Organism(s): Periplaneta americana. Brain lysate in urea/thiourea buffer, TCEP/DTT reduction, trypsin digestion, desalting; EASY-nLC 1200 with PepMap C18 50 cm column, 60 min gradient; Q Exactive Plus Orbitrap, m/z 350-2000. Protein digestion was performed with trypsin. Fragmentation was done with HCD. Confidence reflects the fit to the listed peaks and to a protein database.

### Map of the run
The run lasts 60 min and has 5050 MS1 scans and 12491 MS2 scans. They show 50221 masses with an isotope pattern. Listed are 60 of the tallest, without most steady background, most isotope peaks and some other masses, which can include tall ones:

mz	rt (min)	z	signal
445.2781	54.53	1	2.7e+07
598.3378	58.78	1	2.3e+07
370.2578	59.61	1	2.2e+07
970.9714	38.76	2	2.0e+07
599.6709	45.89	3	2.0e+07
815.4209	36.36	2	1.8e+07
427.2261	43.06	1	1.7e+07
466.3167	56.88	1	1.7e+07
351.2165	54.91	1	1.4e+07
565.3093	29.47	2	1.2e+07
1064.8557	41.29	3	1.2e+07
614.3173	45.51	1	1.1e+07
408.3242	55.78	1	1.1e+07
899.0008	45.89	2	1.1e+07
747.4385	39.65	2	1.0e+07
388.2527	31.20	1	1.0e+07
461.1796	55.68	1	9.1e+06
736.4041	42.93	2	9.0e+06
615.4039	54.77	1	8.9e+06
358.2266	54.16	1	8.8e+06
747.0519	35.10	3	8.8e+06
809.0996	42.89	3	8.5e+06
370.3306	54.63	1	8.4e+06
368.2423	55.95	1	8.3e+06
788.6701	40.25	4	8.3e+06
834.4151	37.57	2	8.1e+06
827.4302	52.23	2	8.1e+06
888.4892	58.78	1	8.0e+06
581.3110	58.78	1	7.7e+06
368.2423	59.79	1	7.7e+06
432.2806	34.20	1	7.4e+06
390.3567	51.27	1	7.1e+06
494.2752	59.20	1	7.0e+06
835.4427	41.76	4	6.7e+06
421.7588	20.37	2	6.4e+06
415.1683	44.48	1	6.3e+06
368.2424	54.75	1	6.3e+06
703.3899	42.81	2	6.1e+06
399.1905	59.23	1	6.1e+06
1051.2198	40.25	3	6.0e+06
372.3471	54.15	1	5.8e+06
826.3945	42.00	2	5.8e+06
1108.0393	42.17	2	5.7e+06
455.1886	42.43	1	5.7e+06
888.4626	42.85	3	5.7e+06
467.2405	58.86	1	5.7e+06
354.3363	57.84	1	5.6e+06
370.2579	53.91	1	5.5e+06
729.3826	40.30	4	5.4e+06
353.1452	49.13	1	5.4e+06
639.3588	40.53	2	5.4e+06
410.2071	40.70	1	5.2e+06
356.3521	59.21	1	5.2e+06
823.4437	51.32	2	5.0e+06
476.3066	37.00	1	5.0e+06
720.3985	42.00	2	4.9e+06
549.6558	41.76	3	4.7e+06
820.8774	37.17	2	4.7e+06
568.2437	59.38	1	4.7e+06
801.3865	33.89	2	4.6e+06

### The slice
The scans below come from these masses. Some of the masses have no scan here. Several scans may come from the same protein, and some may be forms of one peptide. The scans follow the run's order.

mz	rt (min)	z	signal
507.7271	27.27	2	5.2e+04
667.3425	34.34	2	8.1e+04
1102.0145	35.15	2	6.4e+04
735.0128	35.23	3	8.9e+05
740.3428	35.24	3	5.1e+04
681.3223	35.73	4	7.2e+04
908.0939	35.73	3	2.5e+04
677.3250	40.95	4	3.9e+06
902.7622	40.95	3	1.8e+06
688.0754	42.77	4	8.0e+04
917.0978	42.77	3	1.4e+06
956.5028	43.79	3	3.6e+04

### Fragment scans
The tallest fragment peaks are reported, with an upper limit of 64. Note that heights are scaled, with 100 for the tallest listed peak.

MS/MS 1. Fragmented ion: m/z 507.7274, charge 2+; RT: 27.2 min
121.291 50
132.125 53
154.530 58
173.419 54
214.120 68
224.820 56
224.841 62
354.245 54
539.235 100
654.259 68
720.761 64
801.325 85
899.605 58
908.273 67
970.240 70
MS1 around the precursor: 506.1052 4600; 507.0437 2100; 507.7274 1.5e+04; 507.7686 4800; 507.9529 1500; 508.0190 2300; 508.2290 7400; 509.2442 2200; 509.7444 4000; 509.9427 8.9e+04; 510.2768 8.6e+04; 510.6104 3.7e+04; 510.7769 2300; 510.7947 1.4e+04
Proposed sequence: VNFDGFC(cam)R
Conf.: 90%
Source protein: Putative Per a 6 isoallergen (A0A2P0XIY8)
Annotation: 539.235 is y4, 801.325 is y6, 654.259 is y5, 214.120 is b2

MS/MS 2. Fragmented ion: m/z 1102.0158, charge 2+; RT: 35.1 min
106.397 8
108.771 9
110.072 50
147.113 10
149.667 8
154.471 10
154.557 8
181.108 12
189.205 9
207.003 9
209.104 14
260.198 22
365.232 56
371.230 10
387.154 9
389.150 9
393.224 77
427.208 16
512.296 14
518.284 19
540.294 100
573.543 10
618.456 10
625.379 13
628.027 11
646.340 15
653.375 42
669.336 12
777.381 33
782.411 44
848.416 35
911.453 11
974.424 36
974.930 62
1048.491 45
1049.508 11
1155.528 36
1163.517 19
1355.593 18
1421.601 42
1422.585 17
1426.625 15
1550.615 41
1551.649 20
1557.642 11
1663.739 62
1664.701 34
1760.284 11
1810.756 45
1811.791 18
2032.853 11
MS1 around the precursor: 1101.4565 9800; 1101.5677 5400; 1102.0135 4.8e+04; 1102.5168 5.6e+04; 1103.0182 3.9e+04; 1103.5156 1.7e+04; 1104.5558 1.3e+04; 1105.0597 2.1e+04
Proposed sequence: IAAHFLEEEDAEAMQEELK
Conf.: 99%
Source protein: Putative Per a 6 isoallergen (A0A2P0XIY8)
Annotation: 540.294 is b5, 393.224 is b4, 1663.739 is y14, 974.930 is y16++ isotope, 365.232 is a4, 110.072 is H immonium, 1048.491 is y9, 782.411 is b7, 1421.601 is y12, 653.375 is b6, 1155.528 is b10, 974.424 is y16++, 848.416 is y7, 777.381 is y6, 260.198 is y2, 1163.517 is y10, 518.284 is y4, 1355.593 is b12, 427.208 is int. AAHF, 646.340 is y5, 1426.625 is b13, 209.104 is int. AH, 512.296 is a5, 625.379 is a6, 181.108 is int. AH-CO, 911.453 is b8, 147.113 is y1, 371.230 is y3-H2O, 389.150 is int. MQE

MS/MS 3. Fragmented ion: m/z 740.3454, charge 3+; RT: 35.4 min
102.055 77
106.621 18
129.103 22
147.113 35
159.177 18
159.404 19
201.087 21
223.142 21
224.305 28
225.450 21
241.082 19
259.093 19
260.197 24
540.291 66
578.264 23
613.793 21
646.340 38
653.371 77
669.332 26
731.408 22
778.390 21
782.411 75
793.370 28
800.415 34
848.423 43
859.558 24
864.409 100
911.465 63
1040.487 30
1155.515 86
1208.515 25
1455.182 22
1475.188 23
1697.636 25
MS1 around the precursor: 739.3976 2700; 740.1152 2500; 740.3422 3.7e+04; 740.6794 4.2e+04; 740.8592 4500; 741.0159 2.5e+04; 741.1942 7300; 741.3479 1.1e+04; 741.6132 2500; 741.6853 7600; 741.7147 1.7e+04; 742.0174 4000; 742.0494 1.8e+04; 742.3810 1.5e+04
Against scan 2, the neutral mass is about 16.00 Da heavier. Recurring here: scan 2's b5, b6, b7, b8, b10, y1, y2 and y5. Shifted by that mass: that scan's y6 to 793.370, y7 to 864.409.
Proposed sequence: IAAHFLEEEDAEAM(ox)QEELK
Conf.: 99%
Source protein: Putative Per a 6 isoallergen (A0A2P0XIY8)
Annotation: 864.409 is y7, 1155.515 is b10, 102.055 is E immonium, 653.371 is b6, 782.411 is b7, 540.291 is b5, 911.465 is b8, 646.340 is y5, 147.113 is y1, 800.415 is y7-CH4SO, 1040.487 is b9, 793.370 is y6, 260.197 is y2, 578.264 is b10++, 129.103 is y1-H2O, 613.793 is b11++, 201.087 is int. AE, 241.082 is int. EE-H2O, 259.093 is int. EE

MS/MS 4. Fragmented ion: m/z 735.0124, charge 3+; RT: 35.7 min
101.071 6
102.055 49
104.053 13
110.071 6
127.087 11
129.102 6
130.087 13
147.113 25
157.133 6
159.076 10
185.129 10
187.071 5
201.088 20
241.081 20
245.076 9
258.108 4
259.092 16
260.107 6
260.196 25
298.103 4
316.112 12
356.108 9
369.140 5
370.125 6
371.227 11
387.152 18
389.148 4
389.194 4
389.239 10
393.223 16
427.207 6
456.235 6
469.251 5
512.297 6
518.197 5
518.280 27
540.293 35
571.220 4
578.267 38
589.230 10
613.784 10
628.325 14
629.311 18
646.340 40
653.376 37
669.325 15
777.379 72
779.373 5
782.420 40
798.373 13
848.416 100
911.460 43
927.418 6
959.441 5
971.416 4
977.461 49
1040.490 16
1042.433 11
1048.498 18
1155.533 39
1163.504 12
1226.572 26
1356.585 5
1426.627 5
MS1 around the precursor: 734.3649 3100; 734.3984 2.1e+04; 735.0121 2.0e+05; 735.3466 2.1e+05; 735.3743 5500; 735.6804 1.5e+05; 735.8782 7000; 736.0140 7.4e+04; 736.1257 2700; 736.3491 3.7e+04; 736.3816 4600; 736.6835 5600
Same neutral mass as scan 2, at another charge. Recurring here: that scan's b10, y1, y2, y4, y5, y6, y7 and y9.
Proposed sequence: IAAHFLEEEDAEAMQEELK
Conf.: 99%
Source protein: Putative Per a 6 isoallergen (A0A2P0XIY8)
Annotation: 848.416 is y7, 777.379 is y6, 102.055 is E immonium, 977.461 is y8, 911.460 is b8, 782.420 is b7, 646.340 is y5, 1155.533 is b10, 578.267 is b10++, 653.376 is b6, 540.293 is b5, 518.280 is y4, 1226.572 is b11, 260.196 is y2, 147.113 is y1, 241.081 is int. EE-H2O, 201.088 is int. AE, 629.311 is y5-NH3, 387.152 is int. QEE, 1048.498 is y9, 1040.490 is b9, 393.223 is b4, 259.092 is int. EE, 628.325 is y5-H2O, 104.053 is M immonium, 130.087 is y1-NH3, 316.112 is int. EDA, 371.227 is y3-H2O, 613.784 is b11++, 185.129 is b2, 389.239 is y3, 159.076 is int. DA-CO, 245.076 is int. ED, 157.133 is a2, 110.071 is H immonium, 456.235 is b8++, 129.102 is y1-H2O, 512.297 is a5, 101.071 is Q immonium, 260.107 is int. MQ, 427.207 is int. AAHF, 959.441 is y8-H2O, 187.071 is int. DA, 369.140 is int. QEE-H2O, 258.108 is int. QE, 389.194 is y6++, 389.148 is int. MQE, 298.103 is int. EDA-H2O

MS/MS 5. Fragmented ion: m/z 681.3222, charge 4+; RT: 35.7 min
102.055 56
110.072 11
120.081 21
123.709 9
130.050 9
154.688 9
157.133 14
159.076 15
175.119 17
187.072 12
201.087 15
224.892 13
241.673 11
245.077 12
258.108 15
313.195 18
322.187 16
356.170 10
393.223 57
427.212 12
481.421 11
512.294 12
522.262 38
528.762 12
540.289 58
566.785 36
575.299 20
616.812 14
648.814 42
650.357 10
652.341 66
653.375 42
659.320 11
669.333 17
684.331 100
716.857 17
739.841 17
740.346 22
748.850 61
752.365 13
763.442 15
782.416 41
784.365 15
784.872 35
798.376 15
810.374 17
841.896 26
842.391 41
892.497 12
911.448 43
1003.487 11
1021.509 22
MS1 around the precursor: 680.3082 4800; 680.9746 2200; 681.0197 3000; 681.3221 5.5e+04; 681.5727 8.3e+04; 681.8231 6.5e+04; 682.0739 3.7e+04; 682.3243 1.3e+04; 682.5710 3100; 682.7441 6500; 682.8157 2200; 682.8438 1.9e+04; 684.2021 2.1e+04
Compared with scan 3, this peptide measures about 503.25 Da heavier. Recurring here: that scan's b5, b6, b7 and b8. Shifted by that mass: scan 3's y1 to 650.357 (y5 here), y2 to 763.442 (y6 here).
Proposed sequence: IAAHFLEEEDAEAM(ox)QEELKEAFR
Conf.: 99%
Source protein: Putative Per a 6 isoallergen (A0A2P0XIY8)
Annotation: 684.331 is y11++, 748.850 is y12++, 540.289 is b5, 393.223 is b4, 102.055 is E immonium, 911.448 is b8, 653.375 is b6, 648.814 is y10++, 842.391 is y14++ isotope, 782.416 is b7, 522.262 is y4, 566.785 is y9-NH3++, 841.896 is y14++, 740.346 is y12-NH3++, 120.081 is F immonium, 575.299 is y9++, 716.857 is y12-CH4SO++, 175.119 is y1, 739.841 is y12-H2O++, 322.187 is y2, 784.365 is y13++, 763.442 is y6, 201.087 is int. AE, 159.076 is int. DA-CO, 258.108 is int. QE, 616.812 is y10-CH4SO++, 157.133 is a2, 187.072 is int. DA, 892.497 is y7, 245.077 is int. ED, 512.294 is a5, 110.072 is H immonium, 356.170 is int. AHF, 650.357 is y5

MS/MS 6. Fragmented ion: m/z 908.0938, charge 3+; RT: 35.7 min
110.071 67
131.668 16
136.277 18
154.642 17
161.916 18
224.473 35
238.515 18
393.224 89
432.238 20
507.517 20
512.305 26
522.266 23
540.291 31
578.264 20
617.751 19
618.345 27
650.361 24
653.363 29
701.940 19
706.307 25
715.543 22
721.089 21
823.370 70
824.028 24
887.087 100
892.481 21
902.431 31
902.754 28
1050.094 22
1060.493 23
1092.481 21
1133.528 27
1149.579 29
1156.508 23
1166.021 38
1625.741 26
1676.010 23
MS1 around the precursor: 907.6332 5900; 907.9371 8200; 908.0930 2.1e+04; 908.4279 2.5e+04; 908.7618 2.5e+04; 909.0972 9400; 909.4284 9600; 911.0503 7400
The same neutral mass as scan 5, in a different charge state and at about the same time. The peaks in common include that scan's b4, b5, y4, y5 and y7.
Proposed sequence: IAAHFLEEEDAEAM(ox)QEELKEAFR
Conf.: 90%
Source protein: Putative Per a 6 isoallergen (A0A2P0XIY8)
Annotation: 393.224 is b4, 110.071 is H immonium, 540.291 is b5, 1149.579 is y9, 650.361 is y5, 522.266 is y4, 1156.508 is b20-H2O++, 1092.481 is b19-NH3++, 892.481 is y7, 578.264 is b10++

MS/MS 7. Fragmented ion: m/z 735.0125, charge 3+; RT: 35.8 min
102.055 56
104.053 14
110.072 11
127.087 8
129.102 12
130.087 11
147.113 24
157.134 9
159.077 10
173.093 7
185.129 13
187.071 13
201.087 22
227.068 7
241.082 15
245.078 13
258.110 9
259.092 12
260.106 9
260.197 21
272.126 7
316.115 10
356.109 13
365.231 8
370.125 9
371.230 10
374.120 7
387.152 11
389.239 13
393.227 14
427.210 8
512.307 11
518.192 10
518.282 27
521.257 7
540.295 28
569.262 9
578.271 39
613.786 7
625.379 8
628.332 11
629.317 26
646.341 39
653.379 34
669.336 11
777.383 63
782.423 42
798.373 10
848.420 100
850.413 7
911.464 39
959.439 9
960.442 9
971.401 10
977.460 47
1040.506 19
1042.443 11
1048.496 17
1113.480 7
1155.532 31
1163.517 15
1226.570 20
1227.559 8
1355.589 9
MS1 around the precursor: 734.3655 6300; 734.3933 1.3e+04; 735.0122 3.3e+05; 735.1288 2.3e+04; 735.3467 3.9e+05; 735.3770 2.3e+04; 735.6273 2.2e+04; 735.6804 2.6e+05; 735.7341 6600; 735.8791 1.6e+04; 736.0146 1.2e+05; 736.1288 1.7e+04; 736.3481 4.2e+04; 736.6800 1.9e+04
Same precursor as scan 4 and at about the same time. Recurring here: that scan's y2, y3, y4, y5, y6, y7, y8 and y9.
Proposed sequence: IAAHFLEEEDAEAMQEELK
Conf.: 99%
Source protein: Putative Per a 6 isoallergen (A0A2P0XIY8)
Annotation: 848.420 is y7, 777.383 is y6, 102.055 is E immonium, 977.460 is y8, 782.423 is b7, 911.464 is b8, 646.341 is y5, 578.271 is b10++, 653.379 is b6, 1155.532 is b10, 540.295 is b5, 518.282 is y4, 629.317 is y5-NH3, 147.113 is y1, 201.087 is int. AE, 260.197 is y2, 1226.570 is b11, 1040.506 is b9, 1048.496 is y9, 1163.517 is y10, 241.082 is int. EE-H2O, 104.053 is M immonium, 393.227 is b4, 187.071 is int. DA, 389.239 is y3, 245.078 is int. ED, 185.129 is b2, 356.109 is int. EED-H2O, 259.092 is int. EE, 129.102 is y1-H2O, 387.152 is int. QEE, 130.087 is y1-NH3, 628.332 is y5-H2O, 110.072 is H immonium, 316.115 is int. EDA, 159.077 is int. DA-CO, 518.192 is int. MQEE, 371.230 is y3-H2O, 258.110 is int. QE, 157.134 is a2, 960.442 is y8-NH3, 260.106 is int. MQ, 569.262 is b10-H2O++, 427.210 is int. AAHF, 365.231 is a4, 625.379 is a6, 374.120 is int. EED, 613.786 is b11++, 173.093 is int. AE-CO, 227.068 is int. ED-H2O, 272.126 is int. AEA

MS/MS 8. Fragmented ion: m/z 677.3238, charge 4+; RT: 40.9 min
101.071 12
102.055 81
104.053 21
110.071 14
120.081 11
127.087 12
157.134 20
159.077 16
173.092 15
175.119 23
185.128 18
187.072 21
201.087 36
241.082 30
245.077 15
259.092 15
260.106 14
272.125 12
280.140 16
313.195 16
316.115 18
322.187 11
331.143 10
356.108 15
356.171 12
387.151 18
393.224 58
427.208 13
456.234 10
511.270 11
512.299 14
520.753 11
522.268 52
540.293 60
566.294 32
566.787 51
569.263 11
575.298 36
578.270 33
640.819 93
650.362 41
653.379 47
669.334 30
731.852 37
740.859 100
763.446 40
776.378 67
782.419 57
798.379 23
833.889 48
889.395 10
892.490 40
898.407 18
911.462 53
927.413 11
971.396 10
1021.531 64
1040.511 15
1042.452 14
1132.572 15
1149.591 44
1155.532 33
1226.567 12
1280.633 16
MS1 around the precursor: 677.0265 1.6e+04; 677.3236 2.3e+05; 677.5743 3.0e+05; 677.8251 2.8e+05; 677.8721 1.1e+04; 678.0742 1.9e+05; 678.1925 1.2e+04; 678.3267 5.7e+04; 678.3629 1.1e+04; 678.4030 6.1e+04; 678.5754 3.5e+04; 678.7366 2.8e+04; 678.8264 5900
Relative to scan 6, the neutral mass is about 15.99 Da lighter. Recurring here: that scan's b4, b5, b10++, y4, y5, y7 and y9.
Proposed sequence: IAAHFLEEEDAEAMQEELKEAFR
Conf.: 99%
Source protein: Putative Per a 6 isoallergen (A0A2P0XIY8)
Annotation: 740.859 is y12++, 640.819 is y10++, 102.055 is E immonium, 776.378 is y13++, 1021.531 is y8, 540.293 is b5, 393.224 is b4, 782.419 is b7, 911.462 is b8, 522.268 is y4, 566.787 is y9-NH3++, 833.889 is y14++, 653.379 is b6, 1149.591 is y9, 650.362 is y5, 763.446 is y6, 892.490 is y7, 731.852 is y12-H2O++, 201.087 is int. AE, 575.298 is y9++, 1155.532 is b10, 578.270 is b10++, 566.294 is y9-H2O++, 241.082 is int. EE-H2O, 175.119 is y1, 187.072 is int. DA, 104.053 is M immonium, 157.134 is a2, 316.115 is int. EDA, 898.407 is y15++, 387.151 is int. QEE, 185.128 is b2, 159.077 is int. DA-CO, 280.140 is int. AAH, 1280.633 is y10, 1040.511 is b9, 173.092 is int. AE-CO, 259.092 is int. EE, 1132.572 is y9-NH3, 245.077 is int. ED, 260.106 is int. MQ, 512.299 is a5, 110.071 is H immonium, 427.208 is int. AAHF, 1226.567 is b11, 272.125 is int. AEA, 356.171 is int. AHF, 101.071 is Q immonium, 569.263 is b10-H2O++, 520.753 is b9++, 322.187 is y2, 511.270 is y8++, 120.081 is F immonium, 331.143 is int. AMQ, 456.234 is b8++

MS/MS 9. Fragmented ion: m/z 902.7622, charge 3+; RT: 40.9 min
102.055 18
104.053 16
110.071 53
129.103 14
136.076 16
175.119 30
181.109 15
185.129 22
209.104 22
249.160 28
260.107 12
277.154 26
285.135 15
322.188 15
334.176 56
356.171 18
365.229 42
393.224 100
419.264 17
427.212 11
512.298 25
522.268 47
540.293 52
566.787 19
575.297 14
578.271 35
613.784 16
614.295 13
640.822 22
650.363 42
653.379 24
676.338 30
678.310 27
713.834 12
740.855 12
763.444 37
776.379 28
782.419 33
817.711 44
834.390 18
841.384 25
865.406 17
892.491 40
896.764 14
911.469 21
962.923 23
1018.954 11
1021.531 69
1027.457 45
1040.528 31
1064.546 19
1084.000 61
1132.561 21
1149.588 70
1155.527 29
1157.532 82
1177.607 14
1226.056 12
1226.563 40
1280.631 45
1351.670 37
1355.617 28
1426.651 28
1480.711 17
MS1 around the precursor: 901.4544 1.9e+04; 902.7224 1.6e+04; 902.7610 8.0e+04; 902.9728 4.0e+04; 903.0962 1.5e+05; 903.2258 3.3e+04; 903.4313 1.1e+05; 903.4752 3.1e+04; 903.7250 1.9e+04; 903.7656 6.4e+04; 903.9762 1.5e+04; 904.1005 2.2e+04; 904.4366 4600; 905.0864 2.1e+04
Same neutral mass as scan 8, at another charge and at about the same time. Shared peaks include that scan's y7, y8, y9, y9++, y10, y10++, y12++ and y13++.
Proposed sequence: IAAHFLEEEDAEAMQEELKEAFR
Conf.: 99%
Source protein: Putative Per a 6 isoallergen (A0A2P0XIY8)
Annotation: 393.224 is b4, 1157.532 is b20++, 1149.588 is y9, 1021.531 is y8, 1084.000 is y18++, 110.071 is H immonium, 540.293 is b5, 522.268 is y4, 1027.457 is y17++, 1280.631 is y10, 817.711 is y20+++, 365.229 is a4, 650.363 is y5, 1226.563 is b11, 892.491 is y7, 1351.670 is y11, 763.444 is y6, 578.271 is b10++, 782.419 is b7, 676.338 is y11++, 175.119 is y1, 1155.527 is b10, 1355.617 is b12, 1426.651 is b13, 776.379 is y13++, 678.310 is b12++, 512.298 is a5, 841.384 is y21+++, 653.379 is b6, 962.923 is y16++, 185.129 is b2, 209.104 is int. AH, 640.822 is y10++, 911.469 is b8, 1132.561 is y9-NH3, 566.787 is y9-NH3++, 102.055 is E immonium, 356.171 is int. AHF, 1480.711 is y12, 613.784 is b11++, 104.053 is M immonium, 181.109 is int. AH-CO, 322.188 is y2, 285.135 is int. HF, 575.297 is y9++, 896.764 is precursor-H2O+++, 260.107 is int. MQ, 740.855 is y12++, 1226.056 is y20++, 713.834 is b13++, 427.212 is int. AAHF, 1018.954 is y17-NH3++

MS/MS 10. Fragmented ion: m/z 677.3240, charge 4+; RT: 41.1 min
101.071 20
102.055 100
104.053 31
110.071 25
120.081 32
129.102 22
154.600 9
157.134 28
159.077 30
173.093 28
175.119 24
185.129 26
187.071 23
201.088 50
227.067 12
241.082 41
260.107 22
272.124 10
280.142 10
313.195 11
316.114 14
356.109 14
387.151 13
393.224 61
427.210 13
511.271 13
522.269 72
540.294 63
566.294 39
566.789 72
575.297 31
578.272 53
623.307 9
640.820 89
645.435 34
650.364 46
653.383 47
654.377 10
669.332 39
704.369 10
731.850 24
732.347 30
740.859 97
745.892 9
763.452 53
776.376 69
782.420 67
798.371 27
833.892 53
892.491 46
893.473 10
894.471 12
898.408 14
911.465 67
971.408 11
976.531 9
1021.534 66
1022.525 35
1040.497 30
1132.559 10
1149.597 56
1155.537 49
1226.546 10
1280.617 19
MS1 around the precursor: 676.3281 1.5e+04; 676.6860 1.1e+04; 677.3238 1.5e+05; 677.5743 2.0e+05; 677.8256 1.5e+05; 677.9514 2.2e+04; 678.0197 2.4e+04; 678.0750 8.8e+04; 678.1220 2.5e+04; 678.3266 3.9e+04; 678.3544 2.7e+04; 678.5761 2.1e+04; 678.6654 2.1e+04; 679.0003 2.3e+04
Same precursor as scan 8 and at about the same time. The peaks in common include scan 8's y8++, y9, y9++, y10++, y12++, y13++, y14++ and y15++.
Proposed sequence: IAAHFLEEEDAEAMQEELKEAFR
Conf.: 99%
Source protein: Putative Per a 6 isoallergen (A0A2P0XIY8)
Annotation: 102.055 is E immonium, 740.859 is y12++, 640.820 is y10++, 566.789 is y9-NH3++, 522.269 is y4, 776.376 is y13++, 911.465 is b8, 782.420 is b7, 1021.534 is y8, 540.294 is b5, 393.224 is b4, 1149.597 is y9, 763.452 is y6, 833.892 is y14++, 578.272 is b10++, 201.088 is int. AE, 1155.537 is b10, 653.383 is b6, 650.364 is y5, 892.491 is y7, 566.294 is y9-H2O++, 120.081 is F immonium, 575.297 is y9++, 104.053 is M immonium, 1040.497 is b9, 159.077 is int. DA-CO, 732.347 is y12-NH3++, 157.134 is a2, 173.093 is int. AE-CO, 185.129 is b2, 110.071 is H immonium, 731.850 is y12-H2O++, 175.119 is y1, 187.071 is int. DA, 260.107 is int. MQ, 101.071 is Q immonium, 316.114 is int. EDA, 898.408 is y15++, 387.151 is int. QEE, 511.271 is y8++, 427.210 is int. AAHF, 280.142 is int. AAH, 272.124 is int. AEA, 1132.559 is y9-NH3

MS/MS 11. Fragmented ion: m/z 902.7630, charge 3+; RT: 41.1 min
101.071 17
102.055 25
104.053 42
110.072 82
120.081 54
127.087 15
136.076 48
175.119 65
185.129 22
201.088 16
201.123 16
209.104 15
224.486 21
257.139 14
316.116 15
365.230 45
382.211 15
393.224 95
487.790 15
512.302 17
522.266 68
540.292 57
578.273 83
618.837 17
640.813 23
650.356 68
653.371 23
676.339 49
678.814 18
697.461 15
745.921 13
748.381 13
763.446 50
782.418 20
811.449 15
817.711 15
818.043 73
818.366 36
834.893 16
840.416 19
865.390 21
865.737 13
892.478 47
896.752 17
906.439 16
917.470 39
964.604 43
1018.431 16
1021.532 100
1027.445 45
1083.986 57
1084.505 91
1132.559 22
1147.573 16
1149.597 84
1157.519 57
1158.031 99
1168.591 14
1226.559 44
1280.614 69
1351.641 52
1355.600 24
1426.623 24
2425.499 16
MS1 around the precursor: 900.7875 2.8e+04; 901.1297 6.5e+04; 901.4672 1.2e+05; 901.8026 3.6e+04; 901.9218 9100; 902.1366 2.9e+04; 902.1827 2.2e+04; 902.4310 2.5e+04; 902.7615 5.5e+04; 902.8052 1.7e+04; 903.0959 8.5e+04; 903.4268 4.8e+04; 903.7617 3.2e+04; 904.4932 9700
Same neutral mass as scan 10, at another charge and at about the same time. The peaks in common include that scan's y1, y4, y5, y6, y7, y8, y9 and y10++.
Proposed sequence: IAAHFLEEEDAEAMQEELKEAFR
Conf.: 99%
Source protein: Putative Per a 6 isoallergen (A0A2P0XIY8)
Annotation: 1021.532 is y8, 1158.031 is b20++ isotope, 393.224 is b4, 1084.505 is b19-NH3++, 1149.597 is y9, 578.273 is b10++, 110.072 is H immonium, 1280.614 is y10, 650.356 is y5, 522.266 is y4, 175.119 is y1, 1157.519 is b20++, 1083.986 is y18++, 540.292 is b5, 120.081 is F immonium, 1351.641 is y11, 763.446 is y6, 676.339 is y11++, 892.478 is y7, 365.230 is a4, 1027.445 is y17++, 1226.559 is b11, 104.053 is M immonium, 102.055 is E immonium, 1426.623 is b13, 1355.600 is b12, 653.371 is b6, 640.813 is y10++, 185.129 is b2, 1132.559 is y9-NH3, 782.418 is b7, 101.071 is Q immonium, 896.752 is precursor-H2O+++, 1018.431 is y17-H2O++

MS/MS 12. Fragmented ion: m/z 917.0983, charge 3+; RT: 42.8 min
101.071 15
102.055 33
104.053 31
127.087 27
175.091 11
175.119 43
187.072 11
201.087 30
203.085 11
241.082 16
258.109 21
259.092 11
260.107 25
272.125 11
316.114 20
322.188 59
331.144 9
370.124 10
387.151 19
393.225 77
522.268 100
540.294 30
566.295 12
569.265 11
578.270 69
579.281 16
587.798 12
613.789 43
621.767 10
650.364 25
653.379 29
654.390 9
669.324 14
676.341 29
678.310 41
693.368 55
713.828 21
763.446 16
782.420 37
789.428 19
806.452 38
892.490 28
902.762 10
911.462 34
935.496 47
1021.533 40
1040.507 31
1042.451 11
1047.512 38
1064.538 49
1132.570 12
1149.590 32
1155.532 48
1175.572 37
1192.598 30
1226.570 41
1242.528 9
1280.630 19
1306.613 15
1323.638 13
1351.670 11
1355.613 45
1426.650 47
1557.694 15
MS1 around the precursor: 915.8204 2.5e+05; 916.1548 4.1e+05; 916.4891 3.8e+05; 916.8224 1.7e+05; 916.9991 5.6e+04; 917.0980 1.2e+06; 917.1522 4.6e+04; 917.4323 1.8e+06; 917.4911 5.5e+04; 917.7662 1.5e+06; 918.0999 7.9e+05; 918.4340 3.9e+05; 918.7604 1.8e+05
Against scan 11, the neutral mass is about 43.01 Da heavier. The peaks in common include that scan's b6, b7, b10++, b11, b12, b13, y1 and y4. Moved by the same mass: scan 11's y5 to 693.368, y6 to 806.452, y7 to 935.496, y8 to 1064.538, y9 to 1192.598.
Proposed sequence: IAAHFLEEEDAEAMQEELK(carb)EAFR
Conf.: 90%
Source protein: Putative Per a 6 isoallergen (A0A2P0XIY8)
Annotation: 522.268 is y4, 393.225 is b4, 578.270 is b10++, 322.188 is y2, 693.368 is y5, 1064.538 is y8, 1155.532 is b10, 935.496 is y7, 1426.650 is b13, 1355.613 is b12, 613.789 is b11++, 175.119 is y1, 1226.570 is b11, 678.310 is b12++, 806.452 is y6, 1047.512 is y8-NH3, 1175.572 is y9-NH3, 782.420 is b7, 911.462 is b8, 102.055 is E immonium, 104.053 is M immonium, 1040.507 is b9, 540.294 is b5, 1192.598 is y9, 201.087 is int. AE, 653.379 is b6, 676.341 is y5-NH3, 260.107 is int. MQ, 713.828 is b13++, 258.109 is int. QE, 316.114 is int. EDA, 387.151 is int. QEE, 789.428 is y6-NH3, 241.082 is int. EE-H2O, 1306.613 is y10-NH3, 101.071 is Q immonium, 1557.694 is b14, 1323.638 is y10, 587.798 is y9-H2O++, 203.085 is int. AM, 187.072 is int. DA, 175.091 is int. AM-CO, 259.092 is int. EE, 569.265 is b10-H2O++, 272.125 is int. AEA, 331.144 is int. AMQ

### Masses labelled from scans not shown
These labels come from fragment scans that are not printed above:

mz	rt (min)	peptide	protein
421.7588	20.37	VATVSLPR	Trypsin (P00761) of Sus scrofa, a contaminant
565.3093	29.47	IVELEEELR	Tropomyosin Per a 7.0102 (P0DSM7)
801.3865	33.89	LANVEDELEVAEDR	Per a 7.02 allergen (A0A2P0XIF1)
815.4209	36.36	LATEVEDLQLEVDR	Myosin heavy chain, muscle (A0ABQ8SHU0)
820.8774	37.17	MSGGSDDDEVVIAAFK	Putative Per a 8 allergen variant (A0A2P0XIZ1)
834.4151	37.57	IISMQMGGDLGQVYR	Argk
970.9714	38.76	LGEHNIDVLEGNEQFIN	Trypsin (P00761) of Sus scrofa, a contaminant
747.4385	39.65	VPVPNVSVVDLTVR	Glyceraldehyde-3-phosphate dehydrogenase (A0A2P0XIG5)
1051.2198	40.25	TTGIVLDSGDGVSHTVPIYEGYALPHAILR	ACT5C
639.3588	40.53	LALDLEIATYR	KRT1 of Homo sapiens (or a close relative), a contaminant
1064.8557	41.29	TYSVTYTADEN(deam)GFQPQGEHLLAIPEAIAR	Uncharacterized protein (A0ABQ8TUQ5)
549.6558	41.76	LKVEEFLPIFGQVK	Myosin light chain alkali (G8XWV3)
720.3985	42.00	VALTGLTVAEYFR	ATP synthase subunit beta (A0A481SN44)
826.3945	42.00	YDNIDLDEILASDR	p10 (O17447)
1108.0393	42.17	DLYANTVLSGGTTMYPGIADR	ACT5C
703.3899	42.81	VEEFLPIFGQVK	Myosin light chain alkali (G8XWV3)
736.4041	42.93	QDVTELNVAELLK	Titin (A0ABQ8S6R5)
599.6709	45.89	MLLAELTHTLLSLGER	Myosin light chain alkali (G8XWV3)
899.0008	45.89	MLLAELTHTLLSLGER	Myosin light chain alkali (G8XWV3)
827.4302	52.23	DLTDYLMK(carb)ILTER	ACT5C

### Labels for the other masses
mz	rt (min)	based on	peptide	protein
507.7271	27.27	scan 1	VNFDGFC(cam)R	Putative Per a 6 isoallergen (A0A2P0XIY8)
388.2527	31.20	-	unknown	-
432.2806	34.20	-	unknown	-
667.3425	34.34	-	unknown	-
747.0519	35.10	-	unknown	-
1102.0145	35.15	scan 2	IAAHFLEEEDAEAMQEELK	Putative Per a 6 isoallergen (A0A2P0XIY8)
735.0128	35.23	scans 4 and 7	IAAHFLEEEDAEAMQEELK	Putative Per a 6 isoallergen (A0A2P0XIY8)
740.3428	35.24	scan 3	IAAHFLEEEDAEAM(ox)QEELK	Putative Per a 6 isoallergen (A0A2P0XIY8)
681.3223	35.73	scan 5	IAAHFLEEEDAEAM(ox)QEELKEAFR	Putative Per a 6 isoallergen (A0A2P0XIY8)
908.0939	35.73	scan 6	IAAHFLEEEDAEAM(ox)QEELKEAFR	Putative Per a 6 isoallergen (A0A2P0XIY8)
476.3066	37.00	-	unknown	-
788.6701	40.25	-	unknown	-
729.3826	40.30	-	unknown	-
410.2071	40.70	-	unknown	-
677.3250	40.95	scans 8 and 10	IAAHFLEEEDAEAMQEELKEAFR	Putative Per a 6 isoallergen (A0A2P0XIY8)
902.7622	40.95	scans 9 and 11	IAAHFLEEEDAEAMQEELKEAFR	Putative Per a 6 isoallergen (A0A2P0XIY8)
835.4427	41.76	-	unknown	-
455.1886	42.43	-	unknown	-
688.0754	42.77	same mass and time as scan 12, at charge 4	IAAHFLEEEDAEAMQEELK(carb)EAFR	Putative Per a 6 isoallergen (A0A2P0XIY8)
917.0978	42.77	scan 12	IAAHFLEEEDAEAMQEELK(carb)EAFR	Putative Per a 6 isoallergen (A0A2P0XIY8)
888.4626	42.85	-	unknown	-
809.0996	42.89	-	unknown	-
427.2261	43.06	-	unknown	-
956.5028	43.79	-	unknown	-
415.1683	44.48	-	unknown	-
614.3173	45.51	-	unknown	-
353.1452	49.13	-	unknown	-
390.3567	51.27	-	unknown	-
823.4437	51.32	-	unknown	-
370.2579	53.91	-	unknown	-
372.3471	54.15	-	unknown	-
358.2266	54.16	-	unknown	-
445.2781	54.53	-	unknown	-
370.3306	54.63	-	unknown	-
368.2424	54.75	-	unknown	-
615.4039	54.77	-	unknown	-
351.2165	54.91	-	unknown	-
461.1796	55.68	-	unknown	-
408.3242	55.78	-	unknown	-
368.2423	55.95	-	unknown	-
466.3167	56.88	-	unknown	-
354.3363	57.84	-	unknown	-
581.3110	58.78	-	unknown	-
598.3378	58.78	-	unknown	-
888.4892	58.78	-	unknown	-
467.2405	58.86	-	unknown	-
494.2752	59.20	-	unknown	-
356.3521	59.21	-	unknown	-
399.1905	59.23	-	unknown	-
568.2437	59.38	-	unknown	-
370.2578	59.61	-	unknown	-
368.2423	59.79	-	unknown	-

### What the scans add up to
- Scans 1, 2, 3, 4, 5, 6, 7, 8, 9, 10, 11 and 12: 3 peptides of Putative Per a 6 isoallergen (A0A2P0XIY8). These scans cover residues 62-92 of its 150 residues.